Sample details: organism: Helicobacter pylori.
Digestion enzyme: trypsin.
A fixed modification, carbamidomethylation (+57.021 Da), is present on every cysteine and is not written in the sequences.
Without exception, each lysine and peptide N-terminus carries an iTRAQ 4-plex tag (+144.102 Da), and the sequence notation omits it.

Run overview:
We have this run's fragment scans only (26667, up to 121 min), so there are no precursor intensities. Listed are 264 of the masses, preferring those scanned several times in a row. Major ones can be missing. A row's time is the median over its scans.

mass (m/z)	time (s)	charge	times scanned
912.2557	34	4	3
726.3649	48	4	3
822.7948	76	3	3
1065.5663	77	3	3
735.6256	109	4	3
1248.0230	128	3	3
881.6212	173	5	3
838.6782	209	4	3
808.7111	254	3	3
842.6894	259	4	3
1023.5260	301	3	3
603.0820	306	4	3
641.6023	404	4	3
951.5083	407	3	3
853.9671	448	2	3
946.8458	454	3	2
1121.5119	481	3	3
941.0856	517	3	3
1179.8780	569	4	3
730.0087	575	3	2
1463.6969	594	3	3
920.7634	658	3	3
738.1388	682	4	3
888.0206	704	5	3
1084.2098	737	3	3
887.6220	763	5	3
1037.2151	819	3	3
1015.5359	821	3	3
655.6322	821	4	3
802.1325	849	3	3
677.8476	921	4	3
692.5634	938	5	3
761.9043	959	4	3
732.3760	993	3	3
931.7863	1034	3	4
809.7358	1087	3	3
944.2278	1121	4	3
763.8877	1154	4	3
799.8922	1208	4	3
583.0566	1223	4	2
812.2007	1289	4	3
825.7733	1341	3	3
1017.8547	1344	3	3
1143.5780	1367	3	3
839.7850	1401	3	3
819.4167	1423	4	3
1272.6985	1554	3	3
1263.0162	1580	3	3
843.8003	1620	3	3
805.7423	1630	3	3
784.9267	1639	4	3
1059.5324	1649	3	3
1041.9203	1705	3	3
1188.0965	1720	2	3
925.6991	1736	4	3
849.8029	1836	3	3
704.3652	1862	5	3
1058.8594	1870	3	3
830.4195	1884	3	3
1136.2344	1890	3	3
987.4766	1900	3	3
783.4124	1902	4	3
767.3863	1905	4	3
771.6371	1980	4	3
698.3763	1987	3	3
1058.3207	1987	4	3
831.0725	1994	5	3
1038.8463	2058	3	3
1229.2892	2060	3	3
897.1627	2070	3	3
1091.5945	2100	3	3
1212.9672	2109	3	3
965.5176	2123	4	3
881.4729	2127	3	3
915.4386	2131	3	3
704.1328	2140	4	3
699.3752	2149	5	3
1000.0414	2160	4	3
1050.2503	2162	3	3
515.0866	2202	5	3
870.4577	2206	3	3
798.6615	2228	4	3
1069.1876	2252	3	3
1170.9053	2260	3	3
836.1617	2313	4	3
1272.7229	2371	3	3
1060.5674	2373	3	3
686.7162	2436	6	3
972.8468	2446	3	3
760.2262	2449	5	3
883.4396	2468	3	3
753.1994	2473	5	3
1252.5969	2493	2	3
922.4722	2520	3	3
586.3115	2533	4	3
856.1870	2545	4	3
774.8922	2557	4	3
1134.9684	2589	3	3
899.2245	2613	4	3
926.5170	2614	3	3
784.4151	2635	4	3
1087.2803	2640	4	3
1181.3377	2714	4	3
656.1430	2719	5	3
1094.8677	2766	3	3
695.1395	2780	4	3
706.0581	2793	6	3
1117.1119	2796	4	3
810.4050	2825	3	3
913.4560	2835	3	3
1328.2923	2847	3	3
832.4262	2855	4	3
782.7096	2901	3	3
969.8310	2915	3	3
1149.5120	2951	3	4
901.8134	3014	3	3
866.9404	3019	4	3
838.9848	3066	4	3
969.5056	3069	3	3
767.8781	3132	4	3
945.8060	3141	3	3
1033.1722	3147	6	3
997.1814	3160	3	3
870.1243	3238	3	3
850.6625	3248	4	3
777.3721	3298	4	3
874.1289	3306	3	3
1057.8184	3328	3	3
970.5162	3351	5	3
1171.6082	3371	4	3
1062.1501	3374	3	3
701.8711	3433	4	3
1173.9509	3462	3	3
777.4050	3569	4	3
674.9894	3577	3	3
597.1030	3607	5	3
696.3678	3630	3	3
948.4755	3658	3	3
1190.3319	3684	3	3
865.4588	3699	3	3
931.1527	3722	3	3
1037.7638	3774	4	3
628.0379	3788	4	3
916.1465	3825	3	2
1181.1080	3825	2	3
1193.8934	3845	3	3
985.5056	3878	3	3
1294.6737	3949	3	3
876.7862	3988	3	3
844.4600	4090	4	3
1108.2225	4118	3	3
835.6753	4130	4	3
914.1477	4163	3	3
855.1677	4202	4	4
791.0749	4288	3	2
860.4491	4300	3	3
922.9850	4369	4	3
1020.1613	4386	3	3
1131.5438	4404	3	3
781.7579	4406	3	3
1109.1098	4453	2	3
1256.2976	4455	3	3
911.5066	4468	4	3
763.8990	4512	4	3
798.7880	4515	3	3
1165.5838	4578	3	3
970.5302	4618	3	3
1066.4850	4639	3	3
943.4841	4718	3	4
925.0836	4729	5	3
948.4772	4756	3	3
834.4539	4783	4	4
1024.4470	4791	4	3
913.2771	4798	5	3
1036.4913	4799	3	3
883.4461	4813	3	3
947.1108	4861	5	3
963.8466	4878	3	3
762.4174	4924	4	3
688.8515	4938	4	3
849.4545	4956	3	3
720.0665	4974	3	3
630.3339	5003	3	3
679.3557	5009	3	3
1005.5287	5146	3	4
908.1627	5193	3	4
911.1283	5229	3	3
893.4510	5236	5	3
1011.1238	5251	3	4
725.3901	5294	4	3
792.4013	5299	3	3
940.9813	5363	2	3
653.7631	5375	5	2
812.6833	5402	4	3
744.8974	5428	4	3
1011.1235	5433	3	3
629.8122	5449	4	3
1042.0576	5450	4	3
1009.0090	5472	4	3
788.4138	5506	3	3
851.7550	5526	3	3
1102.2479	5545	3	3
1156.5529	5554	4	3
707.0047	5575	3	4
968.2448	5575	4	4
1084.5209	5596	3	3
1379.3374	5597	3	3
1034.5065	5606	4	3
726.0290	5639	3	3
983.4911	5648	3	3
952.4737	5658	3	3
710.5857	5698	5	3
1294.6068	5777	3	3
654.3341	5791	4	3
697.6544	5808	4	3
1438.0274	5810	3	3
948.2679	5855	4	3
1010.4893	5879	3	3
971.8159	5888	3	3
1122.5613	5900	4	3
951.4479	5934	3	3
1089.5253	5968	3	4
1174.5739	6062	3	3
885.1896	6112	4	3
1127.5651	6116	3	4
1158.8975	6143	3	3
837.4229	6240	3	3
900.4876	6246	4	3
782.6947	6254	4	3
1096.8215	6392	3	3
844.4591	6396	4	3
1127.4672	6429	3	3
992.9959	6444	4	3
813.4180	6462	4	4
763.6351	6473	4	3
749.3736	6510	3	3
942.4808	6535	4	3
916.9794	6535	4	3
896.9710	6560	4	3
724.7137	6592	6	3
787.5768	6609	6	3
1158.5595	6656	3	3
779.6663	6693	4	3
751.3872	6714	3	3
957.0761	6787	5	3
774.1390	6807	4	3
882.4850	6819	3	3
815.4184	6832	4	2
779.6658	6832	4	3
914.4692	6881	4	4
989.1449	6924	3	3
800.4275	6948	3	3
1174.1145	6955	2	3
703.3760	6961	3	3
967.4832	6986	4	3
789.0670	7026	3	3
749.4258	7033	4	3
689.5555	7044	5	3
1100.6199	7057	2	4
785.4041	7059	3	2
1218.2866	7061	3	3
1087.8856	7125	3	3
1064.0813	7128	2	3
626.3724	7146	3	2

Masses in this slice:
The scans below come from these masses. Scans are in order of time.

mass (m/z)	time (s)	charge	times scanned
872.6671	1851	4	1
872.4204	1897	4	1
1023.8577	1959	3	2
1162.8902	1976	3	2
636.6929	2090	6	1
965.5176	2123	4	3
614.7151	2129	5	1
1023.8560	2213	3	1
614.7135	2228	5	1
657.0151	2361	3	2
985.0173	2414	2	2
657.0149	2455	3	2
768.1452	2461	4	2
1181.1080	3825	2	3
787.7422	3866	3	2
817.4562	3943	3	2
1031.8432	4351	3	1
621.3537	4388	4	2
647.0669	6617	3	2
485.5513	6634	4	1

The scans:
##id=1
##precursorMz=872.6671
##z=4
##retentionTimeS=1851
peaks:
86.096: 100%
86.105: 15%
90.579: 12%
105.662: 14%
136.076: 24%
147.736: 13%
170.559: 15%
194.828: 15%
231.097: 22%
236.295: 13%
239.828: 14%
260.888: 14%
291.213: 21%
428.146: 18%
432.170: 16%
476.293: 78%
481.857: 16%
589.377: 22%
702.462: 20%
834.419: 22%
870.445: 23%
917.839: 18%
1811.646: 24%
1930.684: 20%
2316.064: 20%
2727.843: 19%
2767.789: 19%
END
Explained peaks: y1 (291.213), y3 (476.293), y4 (589.377), y5 (702.462), b7 (870.445), int. TE (231.097), imm L/I (86.096), imm Y (136.076)
Hits: {"FAGYVTSIAATELEDDDDDYSSSTSLLGQK with an M+1 precursor": 0.60}

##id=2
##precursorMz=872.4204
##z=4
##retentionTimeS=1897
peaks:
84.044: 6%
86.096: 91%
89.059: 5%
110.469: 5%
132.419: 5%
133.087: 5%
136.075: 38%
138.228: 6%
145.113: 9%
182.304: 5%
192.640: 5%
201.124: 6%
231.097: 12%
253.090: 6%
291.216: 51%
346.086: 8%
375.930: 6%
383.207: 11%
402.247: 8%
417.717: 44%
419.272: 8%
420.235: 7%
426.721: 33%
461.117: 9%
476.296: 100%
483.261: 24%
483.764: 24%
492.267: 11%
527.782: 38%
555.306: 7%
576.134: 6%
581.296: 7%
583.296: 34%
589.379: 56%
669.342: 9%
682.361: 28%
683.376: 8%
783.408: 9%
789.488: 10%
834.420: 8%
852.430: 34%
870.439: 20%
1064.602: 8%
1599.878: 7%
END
Explained peaks: y1 (291.216), y2 (419.272), y3 (476.296), y4 (589.379), y6 (789.488), y9 (1064.602), b3 (420.235), b4 (583.296), b5 (682.361), b6 (783.408), b7 (870.439), y2-NH3 (402.247), b7-H2O (852.430), a4 (555.306), int. VT (201.124), int. TE (231.097), int. DDD (346.086), int. DDDD (461.117), imm E-H2O (84.044), imm L/I (86.096), imm Y (136.075)
Hits: {"FAGYVTSIAATELEDDDDDYSSSTSLLGQK": 0.90}

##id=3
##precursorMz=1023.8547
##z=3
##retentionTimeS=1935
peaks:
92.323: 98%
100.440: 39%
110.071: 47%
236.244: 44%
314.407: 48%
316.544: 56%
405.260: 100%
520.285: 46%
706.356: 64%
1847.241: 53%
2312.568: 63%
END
Explained peaks: y2 (405.260), b3 (520.285), b5 (706.356), imm H (110.071)
Hits: {"DLFEGLLVSDLDGHPAPGVAESWDNK": 0.60}

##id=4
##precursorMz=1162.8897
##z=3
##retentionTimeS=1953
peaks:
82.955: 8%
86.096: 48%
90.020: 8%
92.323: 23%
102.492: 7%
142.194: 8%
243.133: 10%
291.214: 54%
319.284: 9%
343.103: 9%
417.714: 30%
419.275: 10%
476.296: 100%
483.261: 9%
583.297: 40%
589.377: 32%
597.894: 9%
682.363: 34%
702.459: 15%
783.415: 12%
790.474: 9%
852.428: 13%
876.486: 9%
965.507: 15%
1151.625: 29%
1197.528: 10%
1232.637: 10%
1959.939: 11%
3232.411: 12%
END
The same neutral mass as scan 2, in a different charge state. Shared peaks include that scan's b4, b5, b6, y1, y2, y3 and y4.
Explained peaks: y1 (291.214), y2 (419.275), y3 (476.296), y4 (589.377), y5 (702.459), y10 (1151.625), b4 (583.297), b5 (682.363), b6 (783.415), b7-H2O (852.428), b8-H2O (965.507), int. EL (243.133), imm L/I (86.096)
Hits: {"FAGYVTSIAATELEDDDDDYSSSTSLLGQK": 0.90}

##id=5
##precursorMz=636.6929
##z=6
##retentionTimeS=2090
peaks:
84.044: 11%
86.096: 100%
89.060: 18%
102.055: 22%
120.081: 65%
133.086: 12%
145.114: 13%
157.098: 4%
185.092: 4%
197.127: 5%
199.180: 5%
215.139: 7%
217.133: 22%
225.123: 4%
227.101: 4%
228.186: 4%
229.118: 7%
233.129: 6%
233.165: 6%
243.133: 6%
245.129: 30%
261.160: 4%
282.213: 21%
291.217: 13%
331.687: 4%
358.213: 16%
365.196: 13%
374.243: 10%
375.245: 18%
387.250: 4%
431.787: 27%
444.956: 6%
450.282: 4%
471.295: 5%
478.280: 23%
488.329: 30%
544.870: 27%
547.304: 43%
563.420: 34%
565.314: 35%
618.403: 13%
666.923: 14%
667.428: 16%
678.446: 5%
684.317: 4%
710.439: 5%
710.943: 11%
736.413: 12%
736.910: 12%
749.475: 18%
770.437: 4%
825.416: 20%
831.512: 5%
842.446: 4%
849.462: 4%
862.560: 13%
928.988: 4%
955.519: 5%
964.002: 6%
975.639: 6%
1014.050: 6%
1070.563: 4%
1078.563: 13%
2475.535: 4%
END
Explained peaks: no ion series assigned
Hits: not identified

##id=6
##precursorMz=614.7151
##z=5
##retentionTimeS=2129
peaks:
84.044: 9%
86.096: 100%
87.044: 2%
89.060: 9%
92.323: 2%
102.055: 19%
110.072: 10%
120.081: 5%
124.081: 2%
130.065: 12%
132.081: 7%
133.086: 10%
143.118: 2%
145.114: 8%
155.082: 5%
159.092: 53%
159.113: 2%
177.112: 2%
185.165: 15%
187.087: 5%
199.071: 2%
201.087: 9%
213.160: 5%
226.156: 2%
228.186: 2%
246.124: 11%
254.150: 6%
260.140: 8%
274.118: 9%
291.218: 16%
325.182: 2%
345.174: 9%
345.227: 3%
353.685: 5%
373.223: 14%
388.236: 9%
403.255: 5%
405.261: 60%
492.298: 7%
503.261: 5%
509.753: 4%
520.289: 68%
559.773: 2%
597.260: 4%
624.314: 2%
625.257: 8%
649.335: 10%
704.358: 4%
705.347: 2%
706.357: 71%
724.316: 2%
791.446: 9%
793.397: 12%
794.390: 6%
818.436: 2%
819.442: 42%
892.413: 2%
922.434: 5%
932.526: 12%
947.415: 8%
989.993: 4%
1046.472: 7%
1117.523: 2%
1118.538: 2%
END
Explained peaks: y1 (291.218), y2 (405.261), y4++ (353.685), y5 (793.397), y6 (922.434), b1 (260.140), b2 (373.223), b3 (520.289), b4 (649.335), b5 (706.357), b6 (819.442), b7 (932.526), y2-NH3 (388.236), y3-NH3 (503.261), y4-NH3++ (345.174), a2 (345.227), a3 (492.298), a6 (791.446), int. PG (155.082), int. LV-CO (185.165), int. AE (201.087), int. LV (213.160), int. SW-CO (246.124), int. PGV (254.150), int. SW (274.118), imm E-H2O (84.044), imm L/I (86.096), imm E (102.055), imm H (110.072), imm F (120.081), imm W (159.092)
Hits: {"DLFEGLLVSDLDGHPAPGVAESWDNK": 0.90}

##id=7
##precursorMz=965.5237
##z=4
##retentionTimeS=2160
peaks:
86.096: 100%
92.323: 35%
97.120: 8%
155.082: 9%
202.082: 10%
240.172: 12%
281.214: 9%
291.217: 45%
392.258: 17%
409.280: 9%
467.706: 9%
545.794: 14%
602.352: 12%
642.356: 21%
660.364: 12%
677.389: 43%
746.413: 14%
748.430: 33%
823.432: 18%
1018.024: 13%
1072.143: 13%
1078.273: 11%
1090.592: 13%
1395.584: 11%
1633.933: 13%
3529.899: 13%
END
Explained peaks: y1 (291.217), y2 (392.258), y5 (677.389), y6 (748.430), b5 (660.364), b6 (823.432), b9 (1090.592), y4-H2O (602.352), b5-H2O (642.356), int. PG (155.082), int. SN (202.082), imm L/I (86.096)
Hits: {"TELATYPGIIVSNICPGPVQSNIVENSLAGEVTK": 0.60}

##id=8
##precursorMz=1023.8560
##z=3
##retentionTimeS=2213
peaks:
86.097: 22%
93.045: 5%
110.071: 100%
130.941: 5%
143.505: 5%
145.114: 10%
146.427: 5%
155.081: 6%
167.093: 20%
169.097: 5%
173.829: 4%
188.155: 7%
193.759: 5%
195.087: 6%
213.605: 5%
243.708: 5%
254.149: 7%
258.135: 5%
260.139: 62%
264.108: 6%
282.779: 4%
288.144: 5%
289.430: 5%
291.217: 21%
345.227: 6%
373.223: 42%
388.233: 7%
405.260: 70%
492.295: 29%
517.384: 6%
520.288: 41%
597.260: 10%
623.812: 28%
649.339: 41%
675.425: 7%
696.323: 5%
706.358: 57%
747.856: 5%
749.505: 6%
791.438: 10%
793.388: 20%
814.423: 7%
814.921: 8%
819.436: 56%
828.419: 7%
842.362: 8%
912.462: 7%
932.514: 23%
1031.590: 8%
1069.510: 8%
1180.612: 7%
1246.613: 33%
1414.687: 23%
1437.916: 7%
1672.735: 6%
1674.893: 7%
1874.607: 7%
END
The same neutral mass as scan 6, at another charge. Shared peaks include scan 6's b3, b4, b5, b6, b7, y1, y2 and y5.
Explained peaks: y1 (291.217), y2 (405.260), y5 (793.388), y10 (1246.613), y10++ (623.812), y12 (1414.687), y19++ (1069.510), b1 (260.139), b2 (373.223), b3 (520.288), b4 (649.339), b5 (706.358), b6 (819.436), b7 (932.514), b8 (1031.590), b14++ (828.419), b16++ (912.462), y2-NH3 (388.233), a2 (345.227), a3 (492.295), a6 (791.438), int. PG (155.081), int. GH-CO (167.093), int. PA (169.097), int. GH (195.087), int. PGV (254.149), imm L/I (86.097), imm H (110.071)
Hits: {"DLFEGLLVSDLDGHPAPGVAESWDNK": 0.99}

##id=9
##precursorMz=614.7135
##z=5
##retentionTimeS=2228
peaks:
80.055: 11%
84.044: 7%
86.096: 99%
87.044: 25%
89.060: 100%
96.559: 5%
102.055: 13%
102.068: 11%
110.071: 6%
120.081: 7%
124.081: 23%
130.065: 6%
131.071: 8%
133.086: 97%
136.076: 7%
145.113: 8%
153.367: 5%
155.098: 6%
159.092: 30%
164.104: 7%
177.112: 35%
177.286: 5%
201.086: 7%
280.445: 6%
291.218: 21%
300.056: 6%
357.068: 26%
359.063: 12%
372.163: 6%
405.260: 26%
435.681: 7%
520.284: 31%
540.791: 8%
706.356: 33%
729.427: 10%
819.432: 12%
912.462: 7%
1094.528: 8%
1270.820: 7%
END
The same precursor as scan 6, but 2 min later. Recurring here: scan 6's b3, b5, b6, y1 and y2.
Explained peaks: y1 (291.218), y2 (405.260), b3 (520.284), b5 (706.356), b6 (819.432), b16++ (912.462), imm E-H2O (84.044), imm L/I (86.096), imm E (102.055), imm H (110.071), imm F (120.081), imm W (159.092)
Hits: {"DLFEGLLVSDLDGHPAPGVAESWDNK": 0.60}

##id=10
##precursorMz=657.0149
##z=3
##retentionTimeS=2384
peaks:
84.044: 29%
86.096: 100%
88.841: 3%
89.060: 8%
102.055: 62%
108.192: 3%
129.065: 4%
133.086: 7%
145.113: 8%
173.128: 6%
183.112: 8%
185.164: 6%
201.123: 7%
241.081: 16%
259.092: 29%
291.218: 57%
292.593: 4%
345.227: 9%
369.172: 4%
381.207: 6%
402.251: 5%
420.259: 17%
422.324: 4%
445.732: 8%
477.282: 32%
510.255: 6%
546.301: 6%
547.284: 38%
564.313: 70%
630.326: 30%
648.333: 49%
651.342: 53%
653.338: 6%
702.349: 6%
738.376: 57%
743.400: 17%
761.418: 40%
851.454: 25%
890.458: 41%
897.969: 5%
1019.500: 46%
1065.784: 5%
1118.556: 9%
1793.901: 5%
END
Explained peaks: y1 (291.218), y2 (420.259), y3 (477.282), y4 (564.313), y5 (651.342), y6 (738.376), y7 (851.454), b2 (345.227), b4 (547.284), b5 (648.333), b6 (761.418), b7 (890.458), b8 (1019.500), b9 (1118.556), y2-H2O (402.251), y4-H2O (546.301), b5-H2O (630.326), b6-H2O (743.400), int. LS-CO (173.128), int. LS-H2O (183.112), int. LS (201.123), int. EE-H2O (241.081), int. EE (259.092), imm E-H2O (84.044), imm L/I (86.096), imm E (102.055)
Hits: {"SLSDTLEEVLSSSGEK": 0.99}

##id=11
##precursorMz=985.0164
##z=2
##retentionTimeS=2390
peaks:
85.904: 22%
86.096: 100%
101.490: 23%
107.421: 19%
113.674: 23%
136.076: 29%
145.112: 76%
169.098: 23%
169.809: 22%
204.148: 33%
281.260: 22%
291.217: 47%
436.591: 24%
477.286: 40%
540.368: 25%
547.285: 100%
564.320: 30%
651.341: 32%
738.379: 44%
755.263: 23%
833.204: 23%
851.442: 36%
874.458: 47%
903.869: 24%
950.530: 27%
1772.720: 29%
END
The same neutral mass as scan 10, at another charge and at about the same time. The peaks in common include that scan's b4, y1, y3, y4, y5 and y6.
Explained peaks: y1 (291.217), y3 (477.286), y4 (564.320), y5 (651.341), y6 (738.379), y8 (950.530), b4 (547.285), a1 (204.148), imm L/I (86.096)
Hits: {"SLSDTLEEVLSSSGEK": 0.90}

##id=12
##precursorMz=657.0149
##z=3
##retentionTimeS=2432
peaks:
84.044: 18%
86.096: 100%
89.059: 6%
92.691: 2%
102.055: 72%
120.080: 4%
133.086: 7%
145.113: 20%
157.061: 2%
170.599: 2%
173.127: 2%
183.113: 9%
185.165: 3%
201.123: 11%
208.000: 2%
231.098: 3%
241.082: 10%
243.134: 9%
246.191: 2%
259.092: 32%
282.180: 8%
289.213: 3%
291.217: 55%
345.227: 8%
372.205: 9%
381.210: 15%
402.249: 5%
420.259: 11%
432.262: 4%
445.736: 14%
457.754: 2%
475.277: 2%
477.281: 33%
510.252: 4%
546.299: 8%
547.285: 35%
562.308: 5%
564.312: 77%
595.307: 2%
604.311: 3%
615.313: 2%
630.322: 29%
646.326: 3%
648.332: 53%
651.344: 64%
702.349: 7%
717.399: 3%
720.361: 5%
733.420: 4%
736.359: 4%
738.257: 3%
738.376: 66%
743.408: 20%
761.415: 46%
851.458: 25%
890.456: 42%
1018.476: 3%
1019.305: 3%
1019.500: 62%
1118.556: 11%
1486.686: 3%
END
Same precursor as scan 10. Recurring here: scan 10's b9, y1, y2, y3, y4, y5, y6 and y7.
Explained peaks: y1 (291.217), y2 (420.259), y3 (477.281), y4 (564.312), y5 (651.344), y6 (738.376), y7 (851.458), b2 (345.227), b3 (432.262), b4 (547.285), b5 (648.332), b6 (761.415), b7 (890.456), b8 (1019.500), b9 (1118.556), y2-H2O (402.249), y4-H2O (546.299), y6-H2O (720.361), b5-H2O (630.322), b6-H2O (743.408), a6 (733.420), int. LS-CO (173.127), int. LS-H2O (183.113), int. LS (201.123), int. EE-CO (231.098), int. EE-H2O (241.082), int. LE (243.134), int. EE (259.092), imm E-H2O (84.044), imm L/I (86.096), imm E (102.055)
Hits: {"SLSDTLEEVLSSSGEK": 0.99}

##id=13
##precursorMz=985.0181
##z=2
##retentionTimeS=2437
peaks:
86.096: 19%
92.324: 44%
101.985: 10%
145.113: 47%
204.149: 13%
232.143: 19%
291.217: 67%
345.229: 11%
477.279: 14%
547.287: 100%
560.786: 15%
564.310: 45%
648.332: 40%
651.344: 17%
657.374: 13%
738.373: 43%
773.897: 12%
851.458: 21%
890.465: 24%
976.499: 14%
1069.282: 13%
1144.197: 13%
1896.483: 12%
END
Same neutral mass as scan 10, in a different charge state. Shared peaks include that scan's b5, b7, y1, y3, y4, y5, y6 and y7.
Explained peaks: y1 (291.217), y3 (477.279), y4 (564.310), y5 (651.344), y6 (738.373), y7 (851.458), b1 (232.143), b2 (345.229), b4 (547.287), b5 (648.332), b7 (890.465), a1 (204.149), precursor-NH3++ (976.499), imm L/I (86.096)
Hits: {"SLSDTLEEVLSSSGEK": 0.99}

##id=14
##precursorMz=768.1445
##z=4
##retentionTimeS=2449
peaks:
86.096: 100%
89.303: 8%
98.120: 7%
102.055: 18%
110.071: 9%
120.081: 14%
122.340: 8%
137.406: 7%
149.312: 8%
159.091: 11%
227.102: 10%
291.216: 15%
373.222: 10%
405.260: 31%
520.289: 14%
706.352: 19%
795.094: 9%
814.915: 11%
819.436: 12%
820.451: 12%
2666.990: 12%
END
Same neutral mass as scan 8, in a different charge state, but 4 min later. Recurring here: scan 8's b2, b3, b5, b6, y1 and y2.
Explained peaks: y1 (291.216), y2 (405.260), b2 (373.222), b3 (520.289), b5 (706.352), b6 (819.436), imm L/I (86.096), imm E (102.055), imm H (110.071), imm F (120.081), imm W (159.091)
Hits: {"DLFEGLLVSDLDGHPAPGVAESWDNK": 0.60}

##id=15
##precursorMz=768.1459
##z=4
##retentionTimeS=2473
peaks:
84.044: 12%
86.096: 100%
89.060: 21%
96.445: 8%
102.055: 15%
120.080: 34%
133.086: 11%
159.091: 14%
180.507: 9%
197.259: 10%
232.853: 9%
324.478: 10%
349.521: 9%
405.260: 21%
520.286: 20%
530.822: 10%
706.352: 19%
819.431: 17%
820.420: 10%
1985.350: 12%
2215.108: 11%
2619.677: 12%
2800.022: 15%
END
The same neutral mass as scan 8, in a different charge state, but 4 min later. The peaks in common include that scan's b3, b5, b6 and y2.
Explained peaks: y2 (405.260), b3 (520.286), b5 (706.352), b6 (819.431), imm E-H2O (84.044), imm L/I (86.096), imm E (102.055), imm F (120.080), imm W (159.091)
Hits: {"DLFEGLLVSDLDGHPAPGVAESWDNK": 0.60}

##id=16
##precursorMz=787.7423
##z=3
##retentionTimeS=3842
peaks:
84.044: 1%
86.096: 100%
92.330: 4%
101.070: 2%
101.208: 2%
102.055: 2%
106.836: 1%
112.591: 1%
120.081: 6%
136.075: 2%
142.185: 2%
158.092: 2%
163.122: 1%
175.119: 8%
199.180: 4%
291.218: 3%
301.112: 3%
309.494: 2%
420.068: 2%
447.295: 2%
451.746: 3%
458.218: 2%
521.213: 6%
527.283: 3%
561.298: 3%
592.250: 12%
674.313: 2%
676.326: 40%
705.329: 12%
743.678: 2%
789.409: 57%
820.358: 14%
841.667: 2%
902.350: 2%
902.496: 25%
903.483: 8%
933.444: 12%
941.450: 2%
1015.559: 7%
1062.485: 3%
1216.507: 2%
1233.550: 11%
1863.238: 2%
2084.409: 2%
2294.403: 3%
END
Explained peaks: y1 (175.119), y4 (521.213), y5 (592.250), y6 (705.329), y7 (820.358), y8 (933.444), y9 (1062.485), y11 (1233.550), b4 (561.298), b5 (676.326), b6 (789.409), b7 (902.496), y1-NH3 (158.092), y8-H2O++ (458.218), int. GNE (301.112), imm E-H2O (84.044), imm L/I (86.096), imm E (102.055)
Hits: {"VTSEDLILIGNELDLACGER": 0.99}

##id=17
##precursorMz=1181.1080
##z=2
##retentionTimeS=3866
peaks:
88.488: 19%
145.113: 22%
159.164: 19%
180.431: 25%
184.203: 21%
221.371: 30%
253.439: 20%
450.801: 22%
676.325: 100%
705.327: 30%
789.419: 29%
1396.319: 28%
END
Same neutral mass as scan 16, in a different charge state and at about the same time. Shared peaks include that scan's b5, b6 and y6.
Explained peaks: y6 (705.327), b5 (676.325), b6 (789.419)
Hits: {"VTSEDLILIGNELDLACGER": 0.60}

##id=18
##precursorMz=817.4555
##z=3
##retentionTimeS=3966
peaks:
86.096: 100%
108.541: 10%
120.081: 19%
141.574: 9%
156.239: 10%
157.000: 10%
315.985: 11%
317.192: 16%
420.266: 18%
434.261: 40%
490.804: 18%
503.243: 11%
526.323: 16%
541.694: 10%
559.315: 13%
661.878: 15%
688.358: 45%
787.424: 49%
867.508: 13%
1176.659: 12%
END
Explained peaks: y3 (317.192), y5 (559.315), y6 (688.358), y7 (787.424), b7 (867.508), b7++ (434.261), b8++ (490.804), b9++ (526.323), b12++ (661.878), imm L/I (86.096)
Hits: {"RPGLEGLLAGVDNNLVELEAAR": 0.90}

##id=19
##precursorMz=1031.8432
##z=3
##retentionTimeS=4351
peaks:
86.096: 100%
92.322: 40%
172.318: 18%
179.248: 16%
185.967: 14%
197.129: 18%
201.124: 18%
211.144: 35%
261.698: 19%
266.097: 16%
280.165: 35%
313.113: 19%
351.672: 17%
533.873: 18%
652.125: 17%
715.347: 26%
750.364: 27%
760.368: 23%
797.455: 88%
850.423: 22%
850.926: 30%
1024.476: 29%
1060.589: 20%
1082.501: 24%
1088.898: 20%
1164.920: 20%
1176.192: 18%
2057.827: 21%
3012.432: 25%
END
Explained peaks: y4++ (280.165), b8 (797.455), imm L/I (86.096)
Hits: {"LGAVPGGTERN(deam)FASYGHLM(ox)GEMPREVR with an M+1 precursor": 0.30, "LGAVPGGTERNFASYGHLMGEM(ox)PREVR with an M+2 precursor": 0.10, "LGAVPGGTERNFASYGHLM(ox)GEMPREVR with an M+2 precursor": 0.10}

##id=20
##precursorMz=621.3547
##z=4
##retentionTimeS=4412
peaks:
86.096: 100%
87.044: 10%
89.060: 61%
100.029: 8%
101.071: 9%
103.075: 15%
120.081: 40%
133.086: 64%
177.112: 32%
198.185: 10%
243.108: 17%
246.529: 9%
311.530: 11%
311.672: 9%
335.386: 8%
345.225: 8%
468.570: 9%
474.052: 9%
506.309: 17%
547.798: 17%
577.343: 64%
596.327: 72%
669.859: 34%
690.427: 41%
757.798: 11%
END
Explained peaks: y7++ (547.798), y8++ (596.327), y9++ (669.859), b3 (506.309), b4 (577.343), b5 (690.427), int. NQ (243.108), imm L/I (86.096), imm Q (101.071), imm F (120.081)
Hits: {"TFLALINQVFPAEEDSKK": 0.90}

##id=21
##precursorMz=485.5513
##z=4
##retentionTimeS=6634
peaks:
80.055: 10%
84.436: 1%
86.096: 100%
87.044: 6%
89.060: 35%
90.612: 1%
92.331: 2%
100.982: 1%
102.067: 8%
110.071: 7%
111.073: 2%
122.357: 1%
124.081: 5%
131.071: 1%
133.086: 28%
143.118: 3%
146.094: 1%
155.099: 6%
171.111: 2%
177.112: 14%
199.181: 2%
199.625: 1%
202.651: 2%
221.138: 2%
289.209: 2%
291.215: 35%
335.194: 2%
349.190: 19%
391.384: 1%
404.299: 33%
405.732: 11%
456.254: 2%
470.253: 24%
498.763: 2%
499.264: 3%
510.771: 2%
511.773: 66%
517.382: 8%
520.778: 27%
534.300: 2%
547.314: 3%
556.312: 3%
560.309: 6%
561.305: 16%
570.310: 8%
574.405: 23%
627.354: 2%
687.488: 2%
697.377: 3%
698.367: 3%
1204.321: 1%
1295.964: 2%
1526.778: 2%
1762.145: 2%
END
Explained peaks: y1 (291.215), y2 (404.299), y2++ (202.651), y3 (517.382), y4 (574.405), y5 (687.488), b5 (560.309), b6 (697.377), b6++ (349.190), b7++ (405.732), b8++ (470.253), b9++ (520.778), b10++ (570.310), b9-H2O++ (511.773), b10-H2O++ (561.305), int. LG-CO (143.118), int. LG (171.111), imm L/I (86.096), imm H (110.071)
Hits: {"SALSGHLETVILGLLK": 0.99}

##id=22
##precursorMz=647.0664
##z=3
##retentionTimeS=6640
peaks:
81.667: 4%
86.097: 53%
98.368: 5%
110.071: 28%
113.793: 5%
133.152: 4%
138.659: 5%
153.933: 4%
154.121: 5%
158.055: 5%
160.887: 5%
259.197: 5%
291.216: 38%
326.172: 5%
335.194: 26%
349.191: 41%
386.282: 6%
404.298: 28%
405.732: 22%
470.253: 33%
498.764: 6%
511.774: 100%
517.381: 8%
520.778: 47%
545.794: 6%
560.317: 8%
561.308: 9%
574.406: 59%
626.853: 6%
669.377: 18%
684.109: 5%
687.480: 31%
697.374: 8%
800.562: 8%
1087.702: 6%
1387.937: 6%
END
Same neutral mass as scan 21, in a different charge state and at about the same time. Shared peaks include that scan's b7++, b8++, b9++, y1, y2, y3, y4 and y5.
Explained peaks: y1 (291.216), y2 (404.298), y3 (517.381), y3++ (259.197), y4 (574.406), y5 (687.480), y6 (800.562), b5 (560.317), b6 (697.374), b6++ (349.191), b7++ (405.732), b8++ (470.253), b9++ (520.778), b11++ (626.853), b9-H2O++ (511.774), b10-H2O++ (561.308), a6 (669.377), imm L/I (86.097), imm H (110.071)
Hits: {"SALSGHLETVILGLLK": 0.99}

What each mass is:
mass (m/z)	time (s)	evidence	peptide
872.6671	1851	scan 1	FAGYVTSIAATELEDDDDDYSSSTSLLGQK with an M+1 precursor (uncertain)
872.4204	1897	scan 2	FAGYVTSIAATELEDDDDDYSSSTSLLGQK
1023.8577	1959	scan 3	DLFEGLLVSDLDGHPAPGVAESWDNK (uncertain)
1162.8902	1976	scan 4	FAGYVTSIAATELEDDDDDYSSSTSLLGQK
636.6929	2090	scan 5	unknown
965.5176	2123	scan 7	TELATYPGIIVSNICPGPVQSNIVENSLAGEVTK (uncertain)
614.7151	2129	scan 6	DLFEGLLVSDLDGHPAPGVAESWDNK
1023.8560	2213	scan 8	DLFEGLLVSDLDGHPAPGVAESWDNK
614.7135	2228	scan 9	DLFEGLLVSDLDGHPAPGVAESWDNK (uncertain)
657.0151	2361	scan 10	SLSDTLEEVLSSSGEK
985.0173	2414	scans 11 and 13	SLSDTLEEVLSSSGEK
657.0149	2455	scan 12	SLSDTLEEVLSSSGEK
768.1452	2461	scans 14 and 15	DLFEGLLVSDLDGHPAPGVAESWDNK (uncertain)
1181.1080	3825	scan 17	VTSEDLILIGNELDLACGER (uncertain)
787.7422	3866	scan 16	VTSEDLILIGNELDLACGER
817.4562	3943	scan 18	RPGLEGLLAGVDNNLVELEAAR
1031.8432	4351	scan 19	LGAVPGGTERN(deam)FASYGHLM(ox)GEMPREVR with an M+1 precursor (only a guess)
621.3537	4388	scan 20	TFLALINQVFPAEEDSKK
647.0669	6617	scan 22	SALSGHLETVILGLLK
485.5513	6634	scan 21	SALSGHLETVILGLLK